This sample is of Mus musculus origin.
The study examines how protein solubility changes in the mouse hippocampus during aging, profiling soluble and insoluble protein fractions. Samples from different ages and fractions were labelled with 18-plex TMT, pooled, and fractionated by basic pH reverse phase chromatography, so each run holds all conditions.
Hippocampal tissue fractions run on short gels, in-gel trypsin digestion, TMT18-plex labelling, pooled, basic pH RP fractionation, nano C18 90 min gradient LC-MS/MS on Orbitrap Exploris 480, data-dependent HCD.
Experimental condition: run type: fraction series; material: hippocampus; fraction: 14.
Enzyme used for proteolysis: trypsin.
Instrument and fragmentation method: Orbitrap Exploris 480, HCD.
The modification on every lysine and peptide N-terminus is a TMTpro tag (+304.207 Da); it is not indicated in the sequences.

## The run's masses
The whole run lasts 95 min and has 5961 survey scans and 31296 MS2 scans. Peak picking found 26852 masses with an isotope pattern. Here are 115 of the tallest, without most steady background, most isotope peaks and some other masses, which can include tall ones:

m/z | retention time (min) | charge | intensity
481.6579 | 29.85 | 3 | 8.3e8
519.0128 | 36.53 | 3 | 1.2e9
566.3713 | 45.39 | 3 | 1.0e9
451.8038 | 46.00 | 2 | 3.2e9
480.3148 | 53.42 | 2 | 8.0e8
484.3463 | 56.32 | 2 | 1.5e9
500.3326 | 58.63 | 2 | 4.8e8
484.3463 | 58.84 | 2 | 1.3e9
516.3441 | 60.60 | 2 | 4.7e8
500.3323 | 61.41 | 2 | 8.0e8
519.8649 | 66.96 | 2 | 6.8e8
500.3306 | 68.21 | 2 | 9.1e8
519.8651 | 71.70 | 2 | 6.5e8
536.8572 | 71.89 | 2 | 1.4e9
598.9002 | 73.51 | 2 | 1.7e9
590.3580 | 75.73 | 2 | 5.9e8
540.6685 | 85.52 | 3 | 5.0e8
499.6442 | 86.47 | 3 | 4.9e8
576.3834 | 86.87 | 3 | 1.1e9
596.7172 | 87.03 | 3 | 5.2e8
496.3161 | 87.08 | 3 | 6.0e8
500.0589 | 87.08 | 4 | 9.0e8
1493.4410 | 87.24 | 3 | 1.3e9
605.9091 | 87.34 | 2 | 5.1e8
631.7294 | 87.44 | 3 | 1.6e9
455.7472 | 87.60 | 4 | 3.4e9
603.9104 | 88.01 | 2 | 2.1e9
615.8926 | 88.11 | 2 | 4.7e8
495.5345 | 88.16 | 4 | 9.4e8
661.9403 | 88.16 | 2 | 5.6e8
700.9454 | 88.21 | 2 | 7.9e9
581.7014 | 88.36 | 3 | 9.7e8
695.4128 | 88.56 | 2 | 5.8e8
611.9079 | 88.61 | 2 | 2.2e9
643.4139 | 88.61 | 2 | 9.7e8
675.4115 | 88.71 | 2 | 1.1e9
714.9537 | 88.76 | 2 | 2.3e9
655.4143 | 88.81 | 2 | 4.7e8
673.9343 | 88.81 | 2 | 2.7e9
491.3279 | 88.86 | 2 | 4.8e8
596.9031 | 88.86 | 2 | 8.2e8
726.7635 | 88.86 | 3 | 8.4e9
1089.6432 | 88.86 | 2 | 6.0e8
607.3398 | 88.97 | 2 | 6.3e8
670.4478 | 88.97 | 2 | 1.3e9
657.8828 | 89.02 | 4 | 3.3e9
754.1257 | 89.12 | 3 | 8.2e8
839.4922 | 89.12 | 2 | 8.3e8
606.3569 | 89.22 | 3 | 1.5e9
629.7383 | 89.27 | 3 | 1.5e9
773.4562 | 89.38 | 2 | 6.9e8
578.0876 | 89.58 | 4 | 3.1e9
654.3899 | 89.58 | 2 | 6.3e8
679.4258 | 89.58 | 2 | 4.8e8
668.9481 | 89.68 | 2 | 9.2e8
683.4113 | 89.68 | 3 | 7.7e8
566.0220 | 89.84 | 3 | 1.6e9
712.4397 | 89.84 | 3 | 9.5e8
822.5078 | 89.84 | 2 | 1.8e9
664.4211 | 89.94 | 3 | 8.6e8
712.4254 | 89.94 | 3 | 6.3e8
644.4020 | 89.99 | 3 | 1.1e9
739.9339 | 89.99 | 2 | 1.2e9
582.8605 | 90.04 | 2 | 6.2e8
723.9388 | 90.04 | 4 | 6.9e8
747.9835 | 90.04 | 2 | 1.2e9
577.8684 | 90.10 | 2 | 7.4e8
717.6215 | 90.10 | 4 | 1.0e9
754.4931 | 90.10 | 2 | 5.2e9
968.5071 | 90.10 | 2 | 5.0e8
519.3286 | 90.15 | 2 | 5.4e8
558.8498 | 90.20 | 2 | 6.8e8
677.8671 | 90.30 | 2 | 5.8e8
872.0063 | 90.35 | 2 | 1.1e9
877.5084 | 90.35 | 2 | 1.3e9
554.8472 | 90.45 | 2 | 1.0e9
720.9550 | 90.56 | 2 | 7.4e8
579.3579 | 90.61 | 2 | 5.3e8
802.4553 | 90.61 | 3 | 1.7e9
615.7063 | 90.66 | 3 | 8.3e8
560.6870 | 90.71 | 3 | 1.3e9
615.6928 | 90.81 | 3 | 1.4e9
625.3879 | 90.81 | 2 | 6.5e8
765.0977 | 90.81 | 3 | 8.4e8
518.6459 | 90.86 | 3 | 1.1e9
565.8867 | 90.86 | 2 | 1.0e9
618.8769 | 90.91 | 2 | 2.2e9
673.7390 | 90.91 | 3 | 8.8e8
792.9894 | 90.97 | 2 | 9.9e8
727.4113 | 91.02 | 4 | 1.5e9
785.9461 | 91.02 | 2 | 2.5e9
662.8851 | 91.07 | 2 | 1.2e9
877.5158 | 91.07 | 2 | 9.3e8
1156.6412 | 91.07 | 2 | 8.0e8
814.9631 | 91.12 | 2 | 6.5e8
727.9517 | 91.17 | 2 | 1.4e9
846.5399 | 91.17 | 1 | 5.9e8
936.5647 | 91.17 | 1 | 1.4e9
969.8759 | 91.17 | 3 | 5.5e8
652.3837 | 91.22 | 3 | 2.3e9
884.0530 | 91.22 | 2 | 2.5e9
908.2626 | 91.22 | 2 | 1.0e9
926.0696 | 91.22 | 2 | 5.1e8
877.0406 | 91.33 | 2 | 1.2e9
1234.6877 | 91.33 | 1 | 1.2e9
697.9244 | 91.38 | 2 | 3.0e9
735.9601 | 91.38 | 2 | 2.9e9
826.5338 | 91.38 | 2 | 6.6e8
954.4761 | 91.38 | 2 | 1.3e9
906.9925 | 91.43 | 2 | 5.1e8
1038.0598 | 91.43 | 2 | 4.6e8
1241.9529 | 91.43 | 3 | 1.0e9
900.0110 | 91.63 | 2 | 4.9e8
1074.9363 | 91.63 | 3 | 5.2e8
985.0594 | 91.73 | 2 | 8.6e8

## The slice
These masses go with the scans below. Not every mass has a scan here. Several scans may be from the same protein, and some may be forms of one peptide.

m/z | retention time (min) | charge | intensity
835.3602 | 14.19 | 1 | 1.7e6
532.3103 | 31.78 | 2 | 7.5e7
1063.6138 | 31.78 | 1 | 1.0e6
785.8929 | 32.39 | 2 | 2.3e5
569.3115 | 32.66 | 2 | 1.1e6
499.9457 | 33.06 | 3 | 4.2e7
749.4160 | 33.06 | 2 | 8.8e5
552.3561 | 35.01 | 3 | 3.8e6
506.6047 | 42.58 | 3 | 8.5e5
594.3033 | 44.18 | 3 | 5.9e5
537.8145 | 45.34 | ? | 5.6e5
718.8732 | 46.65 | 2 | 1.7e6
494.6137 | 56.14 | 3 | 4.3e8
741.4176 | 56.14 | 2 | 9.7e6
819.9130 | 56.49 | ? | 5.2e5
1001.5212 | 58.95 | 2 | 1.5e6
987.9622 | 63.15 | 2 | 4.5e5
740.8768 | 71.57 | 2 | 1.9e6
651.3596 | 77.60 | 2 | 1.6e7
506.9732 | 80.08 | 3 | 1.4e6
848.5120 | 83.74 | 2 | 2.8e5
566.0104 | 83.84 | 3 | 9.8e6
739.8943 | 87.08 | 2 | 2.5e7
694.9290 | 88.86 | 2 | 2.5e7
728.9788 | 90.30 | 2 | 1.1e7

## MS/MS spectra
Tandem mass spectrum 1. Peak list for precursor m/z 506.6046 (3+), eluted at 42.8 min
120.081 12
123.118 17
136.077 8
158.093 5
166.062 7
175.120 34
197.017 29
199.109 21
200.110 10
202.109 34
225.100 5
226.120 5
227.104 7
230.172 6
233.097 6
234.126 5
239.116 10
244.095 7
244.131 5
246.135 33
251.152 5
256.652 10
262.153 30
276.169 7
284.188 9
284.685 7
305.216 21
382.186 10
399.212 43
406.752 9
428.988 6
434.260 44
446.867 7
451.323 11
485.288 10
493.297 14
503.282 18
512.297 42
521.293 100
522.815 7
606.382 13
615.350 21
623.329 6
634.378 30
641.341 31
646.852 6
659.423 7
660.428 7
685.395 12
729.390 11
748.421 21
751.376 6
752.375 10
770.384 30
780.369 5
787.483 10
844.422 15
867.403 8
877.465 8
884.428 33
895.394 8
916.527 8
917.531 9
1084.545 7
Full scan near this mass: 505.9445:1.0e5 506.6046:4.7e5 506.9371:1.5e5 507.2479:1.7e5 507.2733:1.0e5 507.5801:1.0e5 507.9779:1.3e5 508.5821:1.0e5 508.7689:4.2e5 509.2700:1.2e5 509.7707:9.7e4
Peak identities:
y1 +R: 175.120
y2 +S: 262.153
y3 +H: 399.212
y3++: 200.110
y4 +L: 512.297
y4++: 256.652
y5 +E: 641.341
y6 +E: 770.384
y7 +N: 884.428
y9 +SI: 1084.545
b1 +E: 434.260
b2 +S: 521.293
b3 +I: 634.378
b4 +N: 748.421
b5 +E: 877.465
y1-NH3: 158.093
y3-NH3: 382.186
y5-H2O: 623.329
y6-H2O: 752.375
y7-NH3: 867.403
b2-H2O: 503.282
a2: 493.297
a3: 606.382
int HS: 225.100
int NE: 244.095
int LH: 251.152
whole tag: 305.216
Candidate peptides:
1) ESINEELHSR [firm]
Source protein: Sodium/hydrogen exchanger 4 (Slc9a4, Q8BUE1)

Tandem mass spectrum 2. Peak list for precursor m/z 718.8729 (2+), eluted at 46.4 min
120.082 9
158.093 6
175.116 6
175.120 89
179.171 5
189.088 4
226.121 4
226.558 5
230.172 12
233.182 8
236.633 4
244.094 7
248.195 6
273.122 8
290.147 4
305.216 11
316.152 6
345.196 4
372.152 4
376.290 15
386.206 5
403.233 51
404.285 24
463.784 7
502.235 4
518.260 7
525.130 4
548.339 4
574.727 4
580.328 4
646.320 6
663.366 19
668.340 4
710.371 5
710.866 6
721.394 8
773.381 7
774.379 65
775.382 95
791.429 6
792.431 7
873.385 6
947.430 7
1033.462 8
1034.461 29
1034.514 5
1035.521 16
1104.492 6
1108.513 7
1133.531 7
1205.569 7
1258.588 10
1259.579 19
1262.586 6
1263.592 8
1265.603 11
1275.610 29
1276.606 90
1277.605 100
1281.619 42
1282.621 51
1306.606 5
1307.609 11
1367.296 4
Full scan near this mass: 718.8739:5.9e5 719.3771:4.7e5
Peak identities:
y1 +R: 175.120
y2 +D: 290.147
y3 +L: 403.233
y4 +D: 518.260
y5 +Q: 646.320
y7 +GA: 774.379
y10 +SGD: 1033.462
b1 +V: 404.285
b3 +SG: 548.339
b4 +D: 663.366
b6 +GA: 791.429
b8 +QD: 1034.514
y1-NH3: 158.093
y2-NH3: 273.122
y3-NH3: 386.206
a1: 376.290
int DGA: 244.094
int DGAQ: 372.152
whole tag: 305.216
Candidate peptides:
1) VSGDGAQDLDR [firm]
Source protein: Insulin receptor substrate 2 (Irs2, P81122)

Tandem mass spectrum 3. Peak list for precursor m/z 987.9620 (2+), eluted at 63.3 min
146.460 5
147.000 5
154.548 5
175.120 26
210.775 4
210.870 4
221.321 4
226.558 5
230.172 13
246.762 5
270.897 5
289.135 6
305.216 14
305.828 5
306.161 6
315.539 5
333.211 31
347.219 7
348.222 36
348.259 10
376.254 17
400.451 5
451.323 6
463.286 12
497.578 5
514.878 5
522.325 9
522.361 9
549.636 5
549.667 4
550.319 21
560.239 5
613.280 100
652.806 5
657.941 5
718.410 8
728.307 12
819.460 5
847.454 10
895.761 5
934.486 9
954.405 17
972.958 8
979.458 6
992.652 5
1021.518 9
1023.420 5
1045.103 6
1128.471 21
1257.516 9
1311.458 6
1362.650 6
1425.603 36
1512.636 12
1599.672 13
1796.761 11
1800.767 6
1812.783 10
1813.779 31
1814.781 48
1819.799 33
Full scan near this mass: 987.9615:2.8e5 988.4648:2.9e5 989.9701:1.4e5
Peak identities:
y1 +R: 175.120
y2 +M: 306.161
y5 +SGY: 613.280
y6 +D: 728.307
y8 +PE: 954.405
y10 +SS: 1128.471
y11 +E: 1257.516
y13 +PA: 1425.603
y14 +S: 1512.636
y15 +S: 1599.672
b1 +A: 376.254
b2 +S: 463.286
b3 +S: 550.319
b5 +PA: 718.410
b6 +E: 847.454
b7 +S: 934.486
b8 +S: 1021.518
b11 +PED: 1362.650
y2-NH3: 289.135
y9-H2O: 1023.420
a1: 348.259
a3: 522.325
a6: 819.460
precursor-NH3++: 979.458
whole tag: 305.216
Candidate peptides:
1) ASSPAESSPEDSGYMR [firm]
Source protein: Insulin receptor substrate 2 (Irs2, P81122)

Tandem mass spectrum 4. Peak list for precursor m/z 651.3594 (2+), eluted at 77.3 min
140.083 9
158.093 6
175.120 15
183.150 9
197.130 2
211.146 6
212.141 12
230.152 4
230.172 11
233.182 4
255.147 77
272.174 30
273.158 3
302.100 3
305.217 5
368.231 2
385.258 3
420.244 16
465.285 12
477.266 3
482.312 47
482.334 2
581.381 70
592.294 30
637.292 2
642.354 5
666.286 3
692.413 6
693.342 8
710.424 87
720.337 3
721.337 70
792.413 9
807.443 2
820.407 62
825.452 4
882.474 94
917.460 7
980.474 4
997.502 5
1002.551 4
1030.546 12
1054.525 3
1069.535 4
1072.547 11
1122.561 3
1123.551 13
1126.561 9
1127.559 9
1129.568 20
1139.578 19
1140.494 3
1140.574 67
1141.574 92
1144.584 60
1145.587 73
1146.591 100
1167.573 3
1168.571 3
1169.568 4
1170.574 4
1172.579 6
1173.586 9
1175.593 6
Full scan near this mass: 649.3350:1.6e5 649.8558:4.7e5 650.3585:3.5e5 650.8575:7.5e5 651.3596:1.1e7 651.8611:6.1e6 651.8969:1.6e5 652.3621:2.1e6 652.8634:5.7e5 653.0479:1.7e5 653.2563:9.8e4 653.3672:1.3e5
Peak identities:
y1 +R: 175.120
y2 +P: 272.174
y3 +L: 385.258
y4 +P: 482.312
y5 +V: 581.381
y6 +E: 710.424
y7 +D: 825.452
y8 +G: 882.474
b1 +D: 420.244
b2 +G: 477.266
b3 +D: 592.294
b4 +E: 721.337
b5 +V: 820.407
b6 +P: 917.460
b7 +L: 1030.546
y1-NH3: 158.093
y2-NH3: 255.147
y3-NH3: 368.231
y4-NH3: 465.285
y6-H2O: 692.413
y7-H2O: 807.443
a4: 693.342
a5: 792.413
a7: 1002.551
precursor-H2O++: 642.354
int PL-CO: 183.150
int VP: 197.130
int PL: 211.146
int GDE: 302.100
whole tag: 305.217
Candidate peptides:
1) DGDEVPLPR [firm]
Source protein: Metaxin-1 (Mtx1, A0A6I8MWZ8)

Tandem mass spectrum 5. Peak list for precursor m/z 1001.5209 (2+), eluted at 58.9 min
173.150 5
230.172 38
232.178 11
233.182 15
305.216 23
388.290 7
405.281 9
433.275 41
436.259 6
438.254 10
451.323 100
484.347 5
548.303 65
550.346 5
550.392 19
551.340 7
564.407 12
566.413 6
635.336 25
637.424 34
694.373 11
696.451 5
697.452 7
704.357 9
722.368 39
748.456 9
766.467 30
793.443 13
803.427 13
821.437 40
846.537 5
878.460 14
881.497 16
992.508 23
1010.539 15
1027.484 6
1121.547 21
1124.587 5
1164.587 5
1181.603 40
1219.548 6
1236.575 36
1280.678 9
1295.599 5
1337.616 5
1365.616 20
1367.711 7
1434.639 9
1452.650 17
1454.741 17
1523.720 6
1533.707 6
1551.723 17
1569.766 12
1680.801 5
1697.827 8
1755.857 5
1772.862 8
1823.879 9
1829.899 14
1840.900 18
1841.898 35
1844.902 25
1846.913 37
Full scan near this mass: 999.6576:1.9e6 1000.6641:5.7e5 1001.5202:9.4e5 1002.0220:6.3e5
Peak identities:
y1 +K: 451.323
y2 +V: 550.392
y3 +S: 637.424
y4 +E: 766.467
y5 +D: 881.497
y6 +E: 1010.539
y7 +N: 1124.587
y8 +G: 1181.603
y9 +V: 1280.678
y10 +S: 1367.711
y11 +S: 1454.741
y12 +D: 1569.766
b1 +Q: 433.275
b2 +D: 548.303
b3 +S: 635.336
b4 +S: 722.368
b5 +V: 821.437
b6 +G: 878.460
b7 +N: 992.508
b8 +E: 1121.547
b9 +D: 1236.575
b10 +E: 1365.616
b11 +S: 1452.650
b12 +V: 1551.723
y4-H2O: 748.456
y8-NH3: 1164.587
b4-H2O: 704.357
b5-H2O: 803.427
b9-NH3: 1219.548
b11-H2O: 1434.639
b12-H2O: 1533.707
a1: 405.281
a4: 694.373
a5: 793.443
a10: 1337.616
a12: 1523.720
whole tag: 305.216
Candidate peptides:
1) QDSSVGNEDESVK [firm]
Source protein: Gem-associated protein 5 (Gemin5, Q8BX17)

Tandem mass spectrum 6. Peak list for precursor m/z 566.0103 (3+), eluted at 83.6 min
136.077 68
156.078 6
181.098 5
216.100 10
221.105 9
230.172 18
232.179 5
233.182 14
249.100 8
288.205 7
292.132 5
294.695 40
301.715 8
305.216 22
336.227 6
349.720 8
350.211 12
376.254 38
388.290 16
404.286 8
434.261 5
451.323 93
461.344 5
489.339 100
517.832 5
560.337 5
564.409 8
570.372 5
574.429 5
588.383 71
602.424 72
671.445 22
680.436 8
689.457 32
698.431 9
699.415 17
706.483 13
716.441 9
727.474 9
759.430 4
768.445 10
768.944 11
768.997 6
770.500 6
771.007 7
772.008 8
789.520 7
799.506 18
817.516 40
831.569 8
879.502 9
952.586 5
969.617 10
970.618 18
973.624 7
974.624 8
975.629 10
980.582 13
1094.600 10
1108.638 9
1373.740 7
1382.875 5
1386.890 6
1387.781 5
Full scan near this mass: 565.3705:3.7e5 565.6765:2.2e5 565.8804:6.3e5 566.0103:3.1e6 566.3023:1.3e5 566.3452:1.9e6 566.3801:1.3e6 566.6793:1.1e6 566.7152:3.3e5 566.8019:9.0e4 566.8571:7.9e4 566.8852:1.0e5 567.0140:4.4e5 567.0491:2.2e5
Peak identities:
y1 +K: 451.323
y2 +H: 588.383
y2++: 294.695
y3 +Q: 716.441
y4 +Y: 879.502
y6 +SQ: 1094.600
b1 +A: 376.254
b2 +L: 489.339
b3 +I: 602.424
b4 +S: 689.457
b5 +Q: 817.516
b6 +Y: 980.582
b7 +Q: 1108.638
y2-H2O: 570.372
y3-H2O: 698.431
y3-NH3: 699.415
y3-NH3++: 350.211
b4-H2O: 671.445
b5-H2O: 799.506
a2: 461.344
a3: 574.429
a5: 789.520
a6: 952.586
precursor-NH3+++: 560.337
int SQ: 216.100
int QY: 292.132
imm Y: 136.077
whole tag: 305.216
Candidate peptides:
1) ALISQYQHK [firm]
Source protein: Dedicator of cytokinesis protein 3 (Dock3, Q8CIQ7)

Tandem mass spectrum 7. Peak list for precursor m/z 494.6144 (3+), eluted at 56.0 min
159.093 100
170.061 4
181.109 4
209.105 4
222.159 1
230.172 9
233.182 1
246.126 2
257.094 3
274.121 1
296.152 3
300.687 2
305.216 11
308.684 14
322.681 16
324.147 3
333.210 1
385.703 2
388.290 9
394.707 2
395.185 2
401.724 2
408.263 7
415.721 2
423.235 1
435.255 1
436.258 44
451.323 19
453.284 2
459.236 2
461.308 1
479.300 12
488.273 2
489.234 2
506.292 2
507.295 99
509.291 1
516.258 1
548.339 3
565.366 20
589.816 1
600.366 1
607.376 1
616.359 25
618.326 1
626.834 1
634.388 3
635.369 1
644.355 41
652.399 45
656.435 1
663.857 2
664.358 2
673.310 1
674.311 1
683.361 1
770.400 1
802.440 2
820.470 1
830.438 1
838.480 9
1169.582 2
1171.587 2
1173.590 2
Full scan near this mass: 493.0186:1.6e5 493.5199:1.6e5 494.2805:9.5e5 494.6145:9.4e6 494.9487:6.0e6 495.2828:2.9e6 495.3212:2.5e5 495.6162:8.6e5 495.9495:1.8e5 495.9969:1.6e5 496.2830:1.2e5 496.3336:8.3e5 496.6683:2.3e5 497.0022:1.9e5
Peak identities:
y1 +K: 451.323
y2 +N: 565.366
y3 +S: 652.399
y4 +W: 838.480
y5++ +H: 488.273
b1 +M: 436.258
b2 +A: 507.295
b3 +H: 644.355
b3++: 322.681
b4 +W: 830.438
b4++: 415.721
b5++ +S: 459.236
b6++ +N: 516.258
y2-NH3: 548.339
y3-H2O: 634.388
y3-NH3: 635.369
y4-H2O: 820.470
a1: 408.263
a2: 479.300
a3: 616.359
a4: 802.440
int AH-CO: 181.109
int AH: 209.105
int WS-CO: 246.126
int WS: 274.121
int HW-CO: 296.152
int HW: 324.147
int AHW: 395.185
imm W: 159.093
whole tag: 305.216
Candidate peptides:
1) MAHWSNK [firm]
Source protein: Glutathione S-transferase Mu 1 (Gstm1, P10649)

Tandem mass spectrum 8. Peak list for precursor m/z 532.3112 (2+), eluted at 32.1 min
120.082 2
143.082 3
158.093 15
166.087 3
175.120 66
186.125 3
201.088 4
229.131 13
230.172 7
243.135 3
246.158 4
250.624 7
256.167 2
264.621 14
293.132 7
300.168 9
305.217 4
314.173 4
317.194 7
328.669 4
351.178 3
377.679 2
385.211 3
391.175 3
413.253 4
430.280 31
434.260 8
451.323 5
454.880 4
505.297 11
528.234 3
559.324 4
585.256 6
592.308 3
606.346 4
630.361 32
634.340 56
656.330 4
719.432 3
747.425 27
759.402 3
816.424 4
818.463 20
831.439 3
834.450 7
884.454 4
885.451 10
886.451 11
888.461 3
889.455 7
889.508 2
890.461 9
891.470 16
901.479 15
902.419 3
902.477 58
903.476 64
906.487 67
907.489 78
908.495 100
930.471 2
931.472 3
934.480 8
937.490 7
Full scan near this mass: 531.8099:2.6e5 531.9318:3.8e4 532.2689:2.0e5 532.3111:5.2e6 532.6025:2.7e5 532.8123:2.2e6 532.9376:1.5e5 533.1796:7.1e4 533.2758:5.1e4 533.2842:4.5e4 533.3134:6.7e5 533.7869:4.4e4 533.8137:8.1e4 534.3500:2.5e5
Peak identities:
y1 +R: 175.120
y2 +A: 246.158
y3 +A: 317.194
y4 +L: 430.280
y5 +E: 559.324
y6 +A: 630.361
b1 +E: 434.260
b2 +A: 505.297
b3 +E: 634.340
b4 +L: 747.425
b5 +A: 818.463
b6 +A: 889.508
y1-NH3: 158.093
y2-NH3: 229.131
y3-NH3: 300.168
y4-NH3: 413.253
a3: 606.346
a4: 719.432
int LAA: 256.167
int AEL: 314.173
int AELA: 385.211
whole tag: 305.217
Candidate peptides:
1) EAELAAR [firm]
Source protein: Protein NDRG2 (Ndrg2, Q9QYG0)

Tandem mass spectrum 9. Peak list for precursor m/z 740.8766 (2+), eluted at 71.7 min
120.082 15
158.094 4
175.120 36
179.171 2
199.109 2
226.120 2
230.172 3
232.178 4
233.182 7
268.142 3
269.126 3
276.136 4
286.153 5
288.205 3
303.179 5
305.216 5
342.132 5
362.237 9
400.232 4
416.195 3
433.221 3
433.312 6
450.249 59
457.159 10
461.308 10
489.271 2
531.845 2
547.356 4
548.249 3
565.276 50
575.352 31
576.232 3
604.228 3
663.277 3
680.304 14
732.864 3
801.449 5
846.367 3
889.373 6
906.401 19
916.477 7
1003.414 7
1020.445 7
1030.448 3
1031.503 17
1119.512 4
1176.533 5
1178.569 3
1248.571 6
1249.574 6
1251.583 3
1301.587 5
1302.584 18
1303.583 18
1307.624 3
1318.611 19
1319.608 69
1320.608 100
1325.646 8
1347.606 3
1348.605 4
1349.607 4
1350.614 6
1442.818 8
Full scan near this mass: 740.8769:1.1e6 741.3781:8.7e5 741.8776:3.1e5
Peak identities:
y1 +R: 175.120
y2 +Q: 303.179
y3 +F: 450.249
y4 +D: 565.276
y5 +D: 680.304
y7 +PE: 906.401
y8 +N: 1020.445
y9 +V: 1119.512
b1 +G: 362.237
b2 +V: 461.308
b3 +N: 575.352
b5 +PE: 801.449
b6 +D: 916.477
b7 +D: 1031.503
b8 +F: 1178.569
y1-NH3: 158.094
y2-NH3: 286.153
y3-NH3: 433.221
y4-NH3: 548.249
y5-NH3: 663.277
y7-NH3: 889.373
y8-NH3: 1003.414
a2: 433.312
a3: 547.356
int FQ: 276.136
int PED: 342.132
int PEDD: 457.159
int PEDDF: 604.228
imm F: 120.082
whole tag: 305.216
Candidate peptides:
1) GVNPEDDFQR [firm]
Source protein: Probable rRNA-processing protein EBP2 (Ebna1bp2, Q9D903)

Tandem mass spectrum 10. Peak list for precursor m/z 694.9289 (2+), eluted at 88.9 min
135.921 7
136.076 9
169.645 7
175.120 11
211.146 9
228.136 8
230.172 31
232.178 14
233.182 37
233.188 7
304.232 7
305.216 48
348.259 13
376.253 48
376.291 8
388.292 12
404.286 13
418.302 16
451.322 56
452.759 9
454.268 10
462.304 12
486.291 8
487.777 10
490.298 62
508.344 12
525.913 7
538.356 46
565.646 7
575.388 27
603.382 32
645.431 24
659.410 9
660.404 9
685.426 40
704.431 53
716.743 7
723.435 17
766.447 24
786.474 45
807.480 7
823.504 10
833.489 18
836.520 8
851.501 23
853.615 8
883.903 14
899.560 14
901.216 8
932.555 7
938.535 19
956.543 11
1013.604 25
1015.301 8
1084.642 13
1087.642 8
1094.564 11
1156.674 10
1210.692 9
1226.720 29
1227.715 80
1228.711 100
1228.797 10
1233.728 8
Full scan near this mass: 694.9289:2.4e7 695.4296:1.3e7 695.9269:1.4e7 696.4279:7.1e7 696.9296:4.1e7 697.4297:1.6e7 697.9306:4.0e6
Peak identities:
y1 +K: 451.322
y2 +S: 538.356
y3 +F: 685.426
y4 +T: 786.474
y5 +L: 899.560
y6 +N: 1013.604
b1 +A: 376.253
b2 +N: 490.298
b3 +L: 603.382
b4 +T: 704.431
b5 +F: 851.501
b6 +S: 938.535
b5-H2O: 833.489
a1: 348.259
a2: 462.304
a3: 575.388
a5: 823.504
int NL: 228.136
whole tag: 305.216
Candidate peptides:
1) ANLTFSK [firm]
Source protein: UAP56-interacting factor (Fyttd1, Q91Z49)

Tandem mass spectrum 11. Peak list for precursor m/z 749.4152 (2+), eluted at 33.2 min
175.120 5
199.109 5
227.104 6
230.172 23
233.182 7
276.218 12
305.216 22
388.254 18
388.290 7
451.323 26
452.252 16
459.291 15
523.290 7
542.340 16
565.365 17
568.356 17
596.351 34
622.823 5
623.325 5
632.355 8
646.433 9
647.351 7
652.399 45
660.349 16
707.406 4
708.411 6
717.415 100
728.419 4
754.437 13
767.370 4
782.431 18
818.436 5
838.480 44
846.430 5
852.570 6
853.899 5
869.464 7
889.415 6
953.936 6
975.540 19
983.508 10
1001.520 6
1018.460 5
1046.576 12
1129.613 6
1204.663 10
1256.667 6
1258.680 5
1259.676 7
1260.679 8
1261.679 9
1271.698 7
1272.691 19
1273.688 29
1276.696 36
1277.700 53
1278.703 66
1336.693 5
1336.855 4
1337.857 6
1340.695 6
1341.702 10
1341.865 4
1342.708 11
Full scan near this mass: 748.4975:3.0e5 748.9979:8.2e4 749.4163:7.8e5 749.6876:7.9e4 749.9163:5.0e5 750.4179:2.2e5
Against scan 7, the neutral mass is about 15.99 Da heavier. Recurring here: that scan's y1, y2, y3 and y4. Shifted by that mass: scan 7's b1 to 452.252, b2 to 523.290, b3 to 660.349, b4 to 846.430.
Peak identities:
y1 +K: 451.323
y2 +N: 565.365
y3 +S: 652.399
y4 +W: 838.480
y5 +H: 975.540
y6 +A: 1046.576
b1 +M(+15.99): 452.252
b2 +A: 523.290
b3 +H: 660.349
b4 +W: 846.430
b2-CH4SO: 459.291
b3-CH4SO: 596.351
b4-CH4SO: 782.431
b5-CH4SO: 869.464
b6-CH4SO: 983.508
a3: 632.355
a4: 818.436
precursor-CH4SO++: 717.415
whole tag: 305.216
Candidate peptides:
1) M(+15.99)AHWSNK [firm]
Source protein: Glutathione S-transferase Mu 1 (Gstm1, P10649)

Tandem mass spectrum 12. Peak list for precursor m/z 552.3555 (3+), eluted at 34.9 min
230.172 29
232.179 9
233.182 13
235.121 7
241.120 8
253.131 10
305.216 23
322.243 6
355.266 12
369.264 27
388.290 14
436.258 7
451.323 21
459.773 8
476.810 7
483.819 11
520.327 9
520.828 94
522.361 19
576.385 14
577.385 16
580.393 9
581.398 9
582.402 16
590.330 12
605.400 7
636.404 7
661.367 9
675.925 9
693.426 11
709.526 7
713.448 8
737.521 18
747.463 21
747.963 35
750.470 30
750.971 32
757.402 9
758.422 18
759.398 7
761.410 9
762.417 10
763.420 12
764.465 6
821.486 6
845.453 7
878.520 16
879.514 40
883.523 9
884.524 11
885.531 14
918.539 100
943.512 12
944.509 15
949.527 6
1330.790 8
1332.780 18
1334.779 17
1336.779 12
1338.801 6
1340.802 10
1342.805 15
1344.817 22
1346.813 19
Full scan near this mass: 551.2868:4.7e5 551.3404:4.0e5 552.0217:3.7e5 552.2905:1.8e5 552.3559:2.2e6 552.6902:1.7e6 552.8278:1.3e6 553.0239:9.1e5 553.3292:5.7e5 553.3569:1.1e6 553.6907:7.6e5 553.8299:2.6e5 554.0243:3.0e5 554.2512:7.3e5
Peak identities:
y1 +K: 451.323
y2 +A: 522.361
y3 +N: 636.404
y4 +G: 693.426
y5 +A: 764.465
y6 +G: 821.486
y7 +P: 918.539
y7++: 459.773
b1 +K: 737.521
b1++: 369.264
a1: 709.526
whole tag: 305.216
Candidate peptides:
1) KPGAGNAK [firm]
Source protein: Isoform 2 of Metabotropic glutamate receptor 1 (Grm1, P97772-2)

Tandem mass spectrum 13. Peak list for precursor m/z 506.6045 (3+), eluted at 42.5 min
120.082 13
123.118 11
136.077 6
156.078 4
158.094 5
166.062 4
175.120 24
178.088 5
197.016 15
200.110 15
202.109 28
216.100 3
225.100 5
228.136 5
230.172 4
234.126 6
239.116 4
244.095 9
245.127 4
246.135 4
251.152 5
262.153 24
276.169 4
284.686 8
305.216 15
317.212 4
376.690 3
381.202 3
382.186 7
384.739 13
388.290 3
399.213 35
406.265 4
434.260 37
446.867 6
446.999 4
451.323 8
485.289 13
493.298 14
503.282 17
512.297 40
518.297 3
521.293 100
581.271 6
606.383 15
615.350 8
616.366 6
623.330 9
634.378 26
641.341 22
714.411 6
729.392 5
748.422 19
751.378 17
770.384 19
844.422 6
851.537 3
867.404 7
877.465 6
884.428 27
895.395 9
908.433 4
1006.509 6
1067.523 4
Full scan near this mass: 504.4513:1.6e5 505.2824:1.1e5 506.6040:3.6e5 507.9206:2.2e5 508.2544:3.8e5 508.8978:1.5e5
The same precursor as scan 1 and at about the same time. The peaks in common include scan 1's y1, y2, y3, y3++, y4, y5, y6 and y7.
Peak identities:
y1 +R: 175.120
y2 +S: 262.153
y3 +H: 399.213
y3++: 200.110
y4 +L: 512.297
y5 +E: 641.341
y6 +E: 770.384
y7 +N: 884.428
b1 +E: 434.260
b2 +S: 521.293
b3 +I: 634.378
b4 +N: 748.422
b5 +E: 877.465
b6 +E: 1006.509
y1-NH3: 158.094
y2-NH3: 245.127
y3-H2O: 381.202
y3-NH3: 382.186
y5-H2O: 623.330
y6-H2O++: 376.690
y7-NH3: 867.404
y9-NH3: 1067.523
b2-H2O: 503.282
b3-H2O: 616.366
a1: 406.265
a2: 493.298
a3: 606.383
int NE-CO: 216.100
int HS: 225.100
int IN: 228.136
int NE: 244.095
int LH: 251.152
whole tag: 305.216
Candidate peptides:
1) ESINEELHSR [firm]
Source protein: Sodium/hydrogen exchanger 4 (Slc9a4, Q8BUE1)

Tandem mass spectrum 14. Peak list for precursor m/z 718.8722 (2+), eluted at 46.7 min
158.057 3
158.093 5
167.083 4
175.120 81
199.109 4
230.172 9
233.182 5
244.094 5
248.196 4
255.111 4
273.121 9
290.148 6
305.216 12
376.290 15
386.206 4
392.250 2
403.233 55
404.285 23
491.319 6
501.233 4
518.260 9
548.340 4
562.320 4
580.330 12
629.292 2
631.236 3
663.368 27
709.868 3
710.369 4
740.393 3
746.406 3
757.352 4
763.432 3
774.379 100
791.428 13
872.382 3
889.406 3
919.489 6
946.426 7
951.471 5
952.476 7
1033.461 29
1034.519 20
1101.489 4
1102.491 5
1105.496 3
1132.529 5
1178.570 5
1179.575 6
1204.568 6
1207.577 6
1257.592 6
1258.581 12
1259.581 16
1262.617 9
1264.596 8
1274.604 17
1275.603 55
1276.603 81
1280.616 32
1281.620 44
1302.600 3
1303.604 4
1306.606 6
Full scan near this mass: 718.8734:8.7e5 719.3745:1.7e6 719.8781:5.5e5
Same precursor as scan 2 and at about the same time. The peaks in common include scan 2's b6, b8, y1, y2, y3, y4, y7 and y10.
Peak identities:
y1 +R: 175.120
y2 +D: 290.148
y3 +L: 403.233
y4 +D: 518.260
y7 +GAQ: 774.379
y8 +D: 889.406
y9 +G: 946.426
y10 +S: 1033.461
b1 +V: 404.285
b2 +S: 491.319
b3 +G: 548.340
b4 +D: 663.368
b6 +GA: 791.428
b7 +Q: 919.489
b8 +D: 1034.519
b10 +LD: 1262.617
y1-NH3: 158.093
y2-NH3: 273.121
y3-NH3: 386.206
y4-NH3: 501.233
y5-NH3: 629.292
y7-NH3: 757.352
y8-NH3: 872.382
a1: 376.290
a6: 763.432
precursor-H2O++: 709.868
int QD: 244.094
whole tag: 305.216
precursor-H2O++ M+1: 710.369
Candidate peptides:
1) VSGDGAQDLDR [firm]
Source protein: Insulin receptor substrate 2 (Irs2, P81122)

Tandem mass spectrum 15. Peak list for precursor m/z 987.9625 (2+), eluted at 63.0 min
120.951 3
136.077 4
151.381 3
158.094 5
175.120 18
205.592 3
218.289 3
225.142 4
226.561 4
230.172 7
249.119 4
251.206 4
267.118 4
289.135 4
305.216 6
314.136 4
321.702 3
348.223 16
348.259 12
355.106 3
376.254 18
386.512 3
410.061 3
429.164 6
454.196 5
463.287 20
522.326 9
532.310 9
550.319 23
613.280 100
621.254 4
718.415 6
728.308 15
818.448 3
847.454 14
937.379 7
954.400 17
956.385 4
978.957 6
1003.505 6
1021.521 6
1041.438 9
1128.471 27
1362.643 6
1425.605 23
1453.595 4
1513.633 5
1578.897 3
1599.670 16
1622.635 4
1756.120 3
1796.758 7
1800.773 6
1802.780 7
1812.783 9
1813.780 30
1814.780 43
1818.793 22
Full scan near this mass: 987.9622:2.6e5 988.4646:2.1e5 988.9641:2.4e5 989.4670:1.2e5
Same precursor as scan 3 and at about the same time. Shared peaks include that scan's b11, y1, y5, y6, y8, y10, y13 and y15.
Peak identities:
y1 +R: 175.120
y5: 613.280
y6 +D: 728.308
y8 +PE: 954.400
y9 +S: 1041.438
y10 +S: 1128.471
y13 +PAE: 1425.605
y15 +SS: 1599.670
b1 +A: 376.254
b2 +S: 463.287
b3 +S: 550.319
b5 +PA: 718.415
b6 +E: 847.454
b8 +SS: 1021.521
b11 +PED: 1362.643
y1-NH3: 158.094
y2-NH3: 289.135
y8-NH3: 937.379
b3-H2O: 532.310
b8-H2O: 1003.505
a1: 348.259
a3: 522.326
precursor-H2O++: 978.957
int SPE: 314.136
int SPED: 429.164
imm Y: 136.077
whole tag: 305.216
Candidate peptides:
1) ASSPAESSPEDSGYMR [firm]
Source protein: Insulin receptor substrate 2 (Irs2, P81122)

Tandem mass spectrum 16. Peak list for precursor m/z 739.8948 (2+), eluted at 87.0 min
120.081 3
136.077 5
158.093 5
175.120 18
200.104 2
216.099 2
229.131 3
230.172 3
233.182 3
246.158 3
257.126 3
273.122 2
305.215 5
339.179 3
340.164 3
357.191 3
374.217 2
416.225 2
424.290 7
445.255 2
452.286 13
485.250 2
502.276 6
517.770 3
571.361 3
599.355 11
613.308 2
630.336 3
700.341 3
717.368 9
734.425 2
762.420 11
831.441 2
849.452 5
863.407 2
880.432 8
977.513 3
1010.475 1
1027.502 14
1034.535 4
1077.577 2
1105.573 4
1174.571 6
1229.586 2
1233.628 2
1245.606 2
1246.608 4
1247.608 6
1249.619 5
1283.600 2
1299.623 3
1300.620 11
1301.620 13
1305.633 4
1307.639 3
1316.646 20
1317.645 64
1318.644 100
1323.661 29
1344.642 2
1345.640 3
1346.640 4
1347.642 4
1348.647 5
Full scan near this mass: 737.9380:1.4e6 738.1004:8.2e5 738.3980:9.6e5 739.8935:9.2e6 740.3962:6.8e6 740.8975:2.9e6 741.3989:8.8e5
Peak identities:
y1 +R: 175.120
y2 +A: 246.158
y3 +Q: 374.217
y4 +A: 445.255
y5 +G: 502.276
y6 +Q: 630.336
y7 +S: 717.368
y8 +Y: 880.432
y9 +F: 1027.502
b1 +F: 452.286
b2 +F: 599.355
b3 +Y: 762.420
b4 +S: 849.452
b5 +Q: 977.513
b6 +G: 1034.535
b7 +A: 1105.573
b8 +Q: 1233.628
y1-NH3: 158.093
y2-NH3: 229.131
y3-NH3: 357.191
y5-NH3: 485.250
y6-NH3: 613.308
y7-NH3: 700.341
y8-NH3: 863.407
y9-NH3: 1010.475
b4-H2O: 831.441
a1: 424.290
a2: 571.361
a3: 734.425
a7: 1077.577
int QGA: 257.126
int SQG: 273.122
imm F: 120.081
imm Y: 136.077
whole tag: 305.215
Candidate peptides:
1) FFYSQGAQAR [firm]
Source protein: Phosphatase and actin regulator 1 (Phactr1, Q2M3X8)

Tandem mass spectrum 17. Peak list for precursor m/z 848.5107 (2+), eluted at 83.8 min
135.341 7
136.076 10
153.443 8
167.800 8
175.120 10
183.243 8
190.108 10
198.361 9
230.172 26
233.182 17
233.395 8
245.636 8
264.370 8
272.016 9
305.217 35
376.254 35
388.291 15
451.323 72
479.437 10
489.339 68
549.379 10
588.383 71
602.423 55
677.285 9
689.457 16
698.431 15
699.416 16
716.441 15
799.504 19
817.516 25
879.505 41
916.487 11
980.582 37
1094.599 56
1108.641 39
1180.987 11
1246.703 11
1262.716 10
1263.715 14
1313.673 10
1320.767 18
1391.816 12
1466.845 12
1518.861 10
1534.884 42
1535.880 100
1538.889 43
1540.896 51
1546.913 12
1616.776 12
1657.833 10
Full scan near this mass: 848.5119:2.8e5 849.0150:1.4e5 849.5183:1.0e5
The same neutral mass as scan 6, in a different charge state and at about the same time. The peaks in common include that scan's b5, b6, b7, y1, y2, y3, y4 and y6.
Peak identities:
y1 +K: 451.323
y2 +H: 588.383
y3 +Q: 716.441
y4 +Y: 879.505
y6 +SQ: 1094.599
y8 +LI: 1320.767
b1 +A: 376.254
b2 +L: 489.339
b3 +I: 602.423
b4 +S: 689.457
b5 +Q: 817.516
b6 +Y: 980.582
b7 +Q: 1108.641
y3-H2O: 698.431
y3-NH3: 699.416
b5-H2O: 799.504
imm Y: 136.076
whole tag: 305.217
Candidate peptides:
1) ALISQYQHK [firm]
Source protein: Dedicator of cytokinesis protein 3 (Dock3, Q8CIQ7)

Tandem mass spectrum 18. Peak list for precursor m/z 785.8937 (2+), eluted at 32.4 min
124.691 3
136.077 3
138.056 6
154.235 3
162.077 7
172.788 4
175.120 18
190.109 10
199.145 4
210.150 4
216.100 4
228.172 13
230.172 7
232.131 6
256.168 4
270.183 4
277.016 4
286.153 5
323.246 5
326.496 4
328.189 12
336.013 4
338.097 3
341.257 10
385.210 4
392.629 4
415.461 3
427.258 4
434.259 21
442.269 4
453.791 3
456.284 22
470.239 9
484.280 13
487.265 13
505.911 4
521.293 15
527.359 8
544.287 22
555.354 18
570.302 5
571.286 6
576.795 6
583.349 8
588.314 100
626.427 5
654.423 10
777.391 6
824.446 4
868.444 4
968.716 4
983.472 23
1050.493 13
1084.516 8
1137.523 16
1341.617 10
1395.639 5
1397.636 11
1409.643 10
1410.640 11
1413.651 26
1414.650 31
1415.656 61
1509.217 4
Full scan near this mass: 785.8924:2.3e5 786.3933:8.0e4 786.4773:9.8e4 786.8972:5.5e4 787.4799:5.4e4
Peak identities:
y1 +R: 175.120
y4 +PSQ: 487.265
y5 +T: 588.314
y9: 1050.493
y10 +S: 1137.523
b1 +E: 434.259
b2 +S: 521.293
b5 +PSY: 868.444
b6 +D: 983.472
b7 +T: 1084.516
y2-NH3: 286.153
y4-NH3: 470.239
y5-H2O: 570.302
y5-NH3: 571.286
imm Y: 136.077
Candidate peptides:
1) ESPSYDTPSQR [firm]
Source protein: Sodium bicarbonate cotransporter 3 (Slc4a7, Q8BTY2)

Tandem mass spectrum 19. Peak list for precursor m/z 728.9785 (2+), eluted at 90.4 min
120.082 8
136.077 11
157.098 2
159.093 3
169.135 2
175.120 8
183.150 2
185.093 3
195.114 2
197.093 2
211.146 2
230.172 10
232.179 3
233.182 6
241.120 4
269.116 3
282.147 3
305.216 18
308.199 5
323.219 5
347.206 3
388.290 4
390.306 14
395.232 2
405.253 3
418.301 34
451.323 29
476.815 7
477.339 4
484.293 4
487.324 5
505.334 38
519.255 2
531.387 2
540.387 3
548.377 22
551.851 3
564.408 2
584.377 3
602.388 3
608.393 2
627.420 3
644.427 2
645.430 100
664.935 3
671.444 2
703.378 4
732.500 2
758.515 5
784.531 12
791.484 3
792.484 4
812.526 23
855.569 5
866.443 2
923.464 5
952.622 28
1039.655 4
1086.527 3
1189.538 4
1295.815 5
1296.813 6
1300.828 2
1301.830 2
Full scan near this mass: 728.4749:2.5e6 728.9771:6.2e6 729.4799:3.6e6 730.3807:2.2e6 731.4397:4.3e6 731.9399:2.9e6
Peak identities:
y1 +K: 451.323
y2 +P: 548.377
y3 +P: 645.430
y4 +L: 758.515
y5 +P: 855.569
y6 +P: 952.622
y6++: 476.815
y7 +S: 1039.655
b1 +L: 418.301
b2 +S: 505.334
b3 +P: 602.388
b5 +PL: 812.526
y3-H2O: 627.420
b2-H2O: 487.324
b3-H2O: 584.377
a1: 390.306
a2: 477.339
a5: 784.531
int SP-CO: 157.098
int PL-CO: 183.150
int SP: 185.093
int PP: 195.114
int PL: 211.146
int SPP: 282.147
int PPL: 308.199
int SPPL: 395.232
int PPLP: 405.253
whole tag: 305.216
Candidate peptides:
1) LSPPLPPK [firm]
Source protein: Phosphatase and actin regulator 1 (Phactr1, Q2M3X8)

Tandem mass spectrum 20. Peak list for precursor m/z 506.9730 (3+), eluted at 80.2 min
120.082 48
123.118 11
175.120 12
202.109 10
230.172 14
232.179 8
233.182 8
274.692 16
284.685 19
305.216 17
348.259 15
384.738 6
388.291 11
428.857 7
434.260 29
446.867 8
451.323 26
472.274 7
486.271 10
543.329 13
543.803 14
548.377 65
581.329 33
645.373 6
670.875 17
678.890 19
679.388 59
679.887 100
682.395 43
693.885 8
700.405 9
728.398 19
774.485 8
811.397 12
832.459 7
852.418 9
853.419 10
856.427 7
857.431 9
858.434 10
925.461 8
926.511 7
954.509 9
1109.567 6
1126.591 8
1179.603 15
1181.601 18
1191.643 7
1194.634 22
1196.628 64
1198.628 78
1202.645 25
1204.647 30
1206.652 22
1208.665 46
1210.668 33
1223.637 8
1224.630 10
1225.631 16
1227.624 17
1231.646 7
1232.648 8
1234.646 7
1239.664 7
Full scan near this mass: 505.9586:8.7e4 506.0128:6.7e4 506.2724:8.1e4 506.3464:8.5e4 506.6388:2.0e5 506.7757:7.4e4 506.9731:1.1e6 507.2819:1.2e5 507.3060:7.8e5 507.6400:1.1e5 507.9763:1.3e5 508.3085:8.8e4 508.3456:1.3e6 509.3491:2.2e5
Peak identities:
y1 +K: 451.323
y2 +P: 548.377
y2++: 274.692
y6++: 543.329
b1 +E: 434.260
b2 +F: 581.329
b3 +F: 728.398
b5++ +SR: 486.271
y4-NH3: 774.485
b5-NH3: 954.509
a3: 700.405
imm F: 120.082
whole tag: 305.216
Candidate peptides:
1) EFFSRPK [good]
Source protein: Protein arginine N-methyltransferase 2 (Prmt2, Q9R144)

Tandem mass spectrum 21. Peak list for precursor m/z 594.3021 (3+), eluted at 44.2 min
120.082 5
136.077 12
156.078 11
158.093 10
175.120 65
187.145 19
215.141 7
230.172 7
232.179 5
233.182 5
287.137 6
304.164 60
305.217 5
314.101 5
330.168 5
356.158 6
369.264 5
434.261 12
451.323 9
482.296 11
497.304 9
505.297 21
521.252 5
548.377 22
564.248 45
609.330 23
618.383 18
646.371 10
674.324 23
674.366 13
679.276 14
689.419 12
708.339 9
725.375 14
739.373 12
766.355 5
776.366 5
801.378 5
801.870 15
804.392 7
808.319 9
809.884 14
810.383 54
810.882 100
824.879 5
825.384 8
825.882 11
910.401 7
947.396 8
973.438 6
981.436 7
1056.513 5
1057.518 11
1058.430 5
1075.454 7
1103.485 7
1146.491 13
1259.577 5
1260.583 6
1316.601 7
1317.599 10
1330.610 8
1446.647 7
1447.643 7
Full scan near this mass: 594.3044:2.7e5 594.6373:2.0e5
Peak identities:
y1 +R: 175.120
y2 +E: 304.164
y4 +ME: 564.248
y5 +D: 679.276
y6 +E: 808.319
y11++: 674.324
b1 +E: 434.261
b2 +A: 505.297
b3 +L: 618.383
b4 +A: 689.419
b8++: 609.330
b10++ +ME: 739.373
y1-NH3: 158.093
y2-NH3: 287.137
y7-NH3: 947.396
y8-NH3: 1075.454
y9-NH3: 1146.491
y10-NH3: 1259.577
y11-NH3: 1330.610
whole tag: 305.217
y10-NH3 M+1: 1260.583
Candidate peptides:
1) EALAQREDMEER [firm]
Source protein: Liprin-alpha-3 (Ppfia3, P60469)

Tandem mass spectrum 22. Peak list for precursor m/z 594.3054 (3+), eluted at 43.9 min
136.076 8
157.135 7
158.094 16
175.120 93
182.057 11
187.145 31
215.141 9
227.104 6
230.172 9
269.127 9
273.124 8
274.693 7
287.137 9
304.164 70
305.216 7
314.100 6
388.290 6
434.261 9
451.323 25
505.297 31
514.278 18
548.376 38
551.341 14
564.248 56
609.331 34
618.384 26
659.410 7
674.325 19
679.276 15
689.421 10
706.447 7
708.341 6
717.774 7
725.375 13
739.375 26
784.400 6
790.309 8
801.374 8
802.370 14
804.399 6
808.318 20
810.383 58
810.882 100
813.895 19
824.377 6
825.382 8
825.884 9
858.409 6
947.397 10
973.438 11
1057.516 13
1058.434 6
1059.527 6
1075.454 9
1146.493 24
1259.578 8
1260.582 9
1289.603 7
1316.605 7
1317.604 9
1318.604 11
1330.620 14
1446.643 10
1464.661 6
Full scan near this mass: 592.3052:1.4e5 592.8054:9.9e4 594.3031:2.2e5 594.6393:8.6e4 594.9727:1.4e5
Same precursor as scan 21 and at about the same time. Recurring here: that scan's b8++, b10++, y1, y2, y4, y5, y6 and y11++.
Peak identities:
y1 +R: 175.120
y2 +E: 304.164
y4 +ME: 564.248
y5 +D: 679.276
y6 +E: 808.318
y11++: 674.325
b1 +E: 434.261
b2 +A: 505.297
b3 +L: 618.384
b4 +A: 689.421
b8++: 609.331
b10++ +ME: 739.375
y1-NH3: 158.094
y2-NH3: 287.137
y6-H2O: 790.309
y7-NH3: 947.397
y8-NH3: 1075.454
y9-NH3: 1146.493
y10-NH3: 1259.578
y11-NH3: 1330.620
whole tag: 305.216
y10-NH3 M+1: 1260.582
Candidate peptides:
1) EALAQREDMEER [firm]
Source protein: Liprin-alpha-3 (Ppfia3, P60469)

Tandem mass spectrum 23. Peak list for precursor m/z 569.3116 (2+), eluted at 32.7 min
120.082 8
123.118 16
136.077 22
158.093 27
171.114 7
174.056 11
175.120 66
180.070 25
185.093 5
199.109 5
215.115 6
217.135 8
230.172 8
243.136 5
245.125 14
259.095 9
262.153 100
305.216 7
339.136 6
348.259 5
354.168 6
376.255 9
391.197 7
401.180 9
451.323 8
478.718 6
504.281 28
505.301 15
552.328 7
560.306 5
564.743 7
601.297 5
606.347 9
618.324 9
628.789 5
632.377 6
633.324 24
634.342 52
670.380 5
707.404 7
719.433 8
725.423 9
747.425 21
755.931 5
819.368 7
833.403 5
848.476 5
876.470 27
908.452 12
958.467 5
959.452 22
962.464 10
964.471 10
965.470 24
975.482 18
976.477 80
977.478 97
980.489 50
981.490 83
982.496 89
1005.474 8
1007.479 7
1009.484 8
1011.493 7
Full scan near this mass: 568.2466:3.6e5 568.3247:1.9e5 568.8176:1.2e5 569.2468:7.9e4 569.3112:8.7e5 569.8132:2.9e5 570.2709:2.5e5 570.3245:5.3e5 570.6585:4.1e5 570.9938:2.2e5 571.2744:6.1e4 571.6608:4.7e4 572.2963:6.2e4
Peak identities:
y1 +R: 175.120
y2 +S: 262.153
y3 +E: 391.197
y4 +L: 504.281
y5 +E: 633.324
b1 +A: 376.255
b2 +E: 505.301
b3 +E: 634.342
b4 +L: 747.425
b5 +E: 876.470
y1-NH3: 158.093
y2-NH3: 245.125
a1: 348.259
a3: 606.347
a4: 719.433
a5: 848.476
precursor-H2O++: 560.306
whole tag: 305.216
Candidate peptides:
1) AEELESR [fair]
2) AEEIESR [speculative]
Source protein: Liprin-alpha-3 (Ppfia3, P60469)

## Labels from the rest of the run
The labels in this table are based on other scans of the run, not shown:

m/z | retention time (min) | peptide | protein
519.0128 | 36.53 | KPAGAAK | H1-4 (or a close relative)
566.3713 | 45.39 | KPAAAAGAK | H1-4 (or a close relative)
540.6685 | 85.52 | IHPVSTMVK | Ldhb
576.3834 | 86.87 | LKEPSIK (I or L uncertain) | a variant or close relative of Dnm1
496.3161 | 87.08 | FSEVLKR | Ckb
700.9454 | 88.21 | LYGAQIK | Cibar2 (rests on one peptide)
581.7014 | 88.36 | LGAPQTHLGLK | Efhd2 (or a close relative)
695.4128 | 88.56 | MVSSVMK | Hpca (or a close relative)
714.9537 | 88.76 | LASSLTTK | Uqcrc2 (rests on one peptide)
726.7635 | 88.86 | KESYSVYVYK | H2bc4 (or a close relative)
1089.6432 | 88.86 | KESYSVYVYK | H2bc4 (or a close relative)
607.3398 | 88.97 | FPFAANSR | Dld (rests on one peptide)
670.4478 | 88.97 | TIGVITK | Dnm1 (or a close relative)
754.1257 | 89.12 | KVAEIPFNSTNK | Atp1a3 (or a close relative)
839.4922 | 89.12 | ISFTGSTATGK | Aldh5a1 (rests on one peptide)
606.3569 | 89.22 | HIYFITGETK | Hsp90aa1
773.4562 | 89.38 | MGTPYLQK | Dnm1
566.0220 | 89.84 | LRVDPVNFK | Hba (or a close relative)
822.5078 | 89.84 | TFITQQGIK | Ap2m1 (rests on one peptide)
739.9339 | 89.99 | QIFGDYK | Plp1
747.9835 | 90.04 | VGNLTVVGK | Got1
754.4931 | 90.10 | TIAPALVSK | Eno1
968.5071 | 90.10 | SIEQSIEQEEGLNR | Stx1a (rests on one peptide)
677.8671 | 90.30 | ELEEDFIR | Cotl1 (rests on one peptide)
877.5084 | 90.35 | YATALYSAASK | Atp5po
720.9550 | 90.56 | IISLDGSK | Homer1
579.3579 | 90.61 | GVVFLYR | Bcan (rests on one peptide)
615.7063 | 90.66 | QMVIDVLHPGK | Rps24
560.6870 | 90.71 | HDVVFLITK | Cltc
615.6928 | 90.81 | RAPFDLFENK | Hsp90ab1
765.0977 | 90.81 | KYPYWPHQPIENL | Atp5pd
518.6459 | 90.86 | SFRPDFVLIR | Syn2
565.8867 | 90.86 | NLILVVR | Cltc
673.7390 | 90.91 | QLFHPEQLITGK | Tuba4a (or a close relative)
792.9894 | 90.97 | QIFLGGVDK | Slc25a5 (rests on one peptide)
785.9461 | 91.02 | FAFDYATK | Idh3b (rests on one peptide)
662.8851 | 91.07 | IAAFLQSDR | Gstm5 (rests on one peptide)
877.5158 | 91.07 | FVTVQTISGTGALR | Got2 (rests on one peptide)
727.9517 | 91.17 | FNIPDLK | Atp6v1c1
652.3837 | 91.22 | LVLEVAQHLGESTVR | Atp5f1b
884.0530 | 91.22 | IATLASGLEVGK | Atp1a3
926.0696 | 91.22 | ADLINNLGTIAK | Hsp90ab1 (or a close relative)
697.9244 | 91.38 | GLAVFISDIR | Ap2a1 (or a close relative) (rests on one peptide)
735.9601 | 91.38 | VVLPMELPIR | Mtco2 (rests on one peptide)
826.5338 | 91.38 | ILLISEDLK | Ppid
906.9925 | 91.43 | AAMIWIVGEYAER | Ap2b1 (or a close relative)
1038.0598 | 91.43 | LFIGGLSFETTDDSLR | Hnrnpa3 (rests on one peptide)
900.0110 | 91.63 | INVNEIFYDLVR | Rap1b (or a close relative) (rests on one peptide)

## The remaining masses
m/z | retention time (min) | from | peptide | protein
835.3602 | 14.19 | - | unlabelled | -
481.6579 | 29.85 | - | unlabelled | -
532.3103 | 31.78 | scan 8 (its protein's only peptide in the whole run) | EAELAAR | Ndrg2 (rests on one peptide)
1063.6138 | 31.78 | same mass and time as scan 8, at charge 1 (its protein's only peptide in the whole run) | EAELAAR | Ndrg2 (rests on one peptide)
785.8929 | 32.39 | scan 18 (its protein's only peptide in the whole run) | ESPSYDTPSQR | Slc4a7 (rests on one peptide)
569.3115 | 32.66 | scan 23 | AEELESR (I or L uncertain) | Ppfia3
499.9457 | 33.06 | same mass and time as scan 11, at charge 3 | M(+15.99)AHWSNK | Gstm1
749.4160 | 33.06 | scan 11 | M(+15.99)AHWSNK | Gstm1
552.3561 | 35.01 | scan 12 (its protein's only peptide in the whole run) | KPGAGNAK | Grm1 (rests on one peptide)
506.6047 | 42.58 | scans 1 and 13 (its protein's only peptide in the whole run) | ESINEELHSR | Slc9a4 (rests on one peptide)
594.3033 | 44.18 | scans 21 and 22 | EALAQREDMEER | Ppfia3
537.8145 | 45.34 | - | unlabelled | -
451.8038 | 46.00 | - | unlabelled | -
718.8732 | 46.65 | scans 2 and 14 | VSGDGAQDLDR | Irs2
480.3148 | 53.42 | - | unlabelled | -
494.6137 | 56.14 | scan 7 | MAHWSNK | Gstm1
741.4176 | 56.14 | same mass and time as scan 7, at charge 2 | MAHWSNK | Gstm1
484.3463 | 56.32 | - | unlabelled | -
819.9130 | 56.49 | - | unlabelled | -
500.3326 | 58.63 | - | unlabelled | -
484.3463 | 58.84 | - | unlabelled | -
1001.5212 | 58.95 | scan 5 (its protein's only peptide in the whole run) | QDSSVGNEDESVK | Gemin5 (rests on one peptide)
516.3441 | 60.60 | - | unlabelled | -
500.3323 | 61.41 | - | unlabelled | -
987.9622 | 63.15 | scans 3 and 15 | ASSPAESSPEDSGYMR | Irs2
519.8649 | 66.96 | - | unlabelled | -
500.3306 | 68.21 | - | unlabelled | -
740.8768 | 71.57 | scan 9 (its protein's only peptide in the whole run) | GVNPEDDFQR | Ebna1bp2 (rests on one peptide)
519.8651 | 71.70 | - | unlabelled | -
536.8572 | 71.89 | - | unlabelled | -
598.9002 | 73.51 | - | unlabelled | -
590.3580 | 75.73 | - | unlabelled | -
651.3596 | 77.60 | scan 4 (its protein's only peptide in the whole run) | DGDEVPLPR | Mtx1 (rests on one peptide)
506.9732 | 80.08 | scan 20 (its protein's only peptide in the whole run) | EFFSRPK | Prmt2 (rests on one peptide)
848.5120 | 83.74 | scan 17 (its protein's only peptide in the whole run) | ALISQYQHK | Dock3 (rests on one peptide)
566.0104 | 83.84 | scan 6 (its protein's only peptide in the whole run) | ALISQYQHK | Dock3 (rests on one peptide)
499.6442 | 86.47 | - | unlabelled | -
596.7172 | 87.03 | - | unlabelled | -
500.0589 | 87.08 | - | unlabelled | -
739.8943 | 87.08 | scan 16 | FFYSQGAQAR | Phactr1
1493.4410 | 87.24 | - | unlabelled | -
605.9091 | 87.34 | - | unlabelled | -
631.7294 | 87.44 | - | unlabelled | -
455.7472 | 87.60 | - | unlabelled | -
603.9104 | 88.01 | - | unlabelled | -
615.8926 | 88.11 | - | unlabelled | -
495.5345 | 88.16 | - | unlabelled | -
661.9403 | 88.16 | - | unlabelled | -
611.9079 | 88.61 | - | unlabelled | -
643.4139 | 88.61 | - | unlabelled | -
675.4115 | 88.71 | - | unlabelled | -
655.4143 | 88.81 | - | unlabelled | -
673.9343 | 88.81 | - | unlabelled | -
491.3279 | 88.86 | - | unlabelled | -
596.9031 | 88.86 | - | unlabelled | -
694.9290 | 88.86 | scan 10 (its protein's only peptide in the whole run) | ANLTFSK | Fyttd1 (rests on one peptide)
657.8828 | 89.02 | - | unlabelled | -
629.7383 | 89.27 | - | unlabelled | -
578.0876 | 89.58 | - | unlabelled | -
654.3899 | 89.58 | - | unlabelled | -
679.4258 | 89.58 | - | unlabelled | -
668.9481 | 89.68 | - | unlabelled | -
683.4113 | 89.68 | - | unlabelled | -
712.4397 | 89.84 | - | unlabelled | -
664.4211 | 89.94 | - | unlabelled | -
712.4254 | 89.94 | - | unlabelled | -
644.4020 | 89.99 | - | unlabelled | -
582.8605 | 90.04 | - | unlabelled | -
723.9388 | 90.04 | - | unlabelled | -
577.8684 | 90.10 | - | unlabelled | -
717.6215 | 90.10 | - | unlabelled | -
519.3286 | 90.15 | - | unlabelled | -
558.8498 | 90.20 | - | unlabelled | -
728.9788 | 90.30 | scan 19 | LSPPLPPK | Phactr1
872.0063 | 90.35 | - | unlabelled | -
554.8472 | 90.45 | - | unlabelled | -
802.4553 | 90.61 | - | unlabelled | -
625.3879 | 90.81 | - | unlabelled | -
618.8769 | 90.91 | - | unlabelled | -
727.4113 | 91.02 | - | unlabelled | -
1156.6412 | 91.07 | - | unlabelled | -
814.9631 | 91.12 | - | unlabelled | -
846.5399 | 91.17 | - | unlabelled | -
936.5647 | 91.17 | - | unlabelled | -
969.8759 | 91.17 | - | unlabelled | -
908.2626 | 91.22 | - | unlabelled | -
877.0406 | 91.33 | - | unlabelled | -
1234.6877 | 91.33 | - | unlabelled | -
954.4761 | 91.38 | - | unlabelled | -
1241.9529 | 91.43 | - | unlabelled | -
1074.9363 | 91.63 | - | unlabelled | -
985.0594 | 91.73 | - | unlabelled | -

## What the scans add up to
- Scans 2, 3, 14 and 15: 2 peptides of Insulin receptor substrate 2 (Irs2, P81122). These scans cover residues 555-565 and 721-736 of its 1321 residues.
- Scans 16 and 19: 2 peptides of Phosphatase and actin regulator 1 (Phactr1, Q2M3X8). These scans cover residues 27-36 and 236-243 of its 580 residues.
- Scans 21, 22 and 23: 2 peptides of Liprin-alpha-3 (Ppfia3, P60469). These scans cover residues 293-304 and 631-637 of its 1194 residues.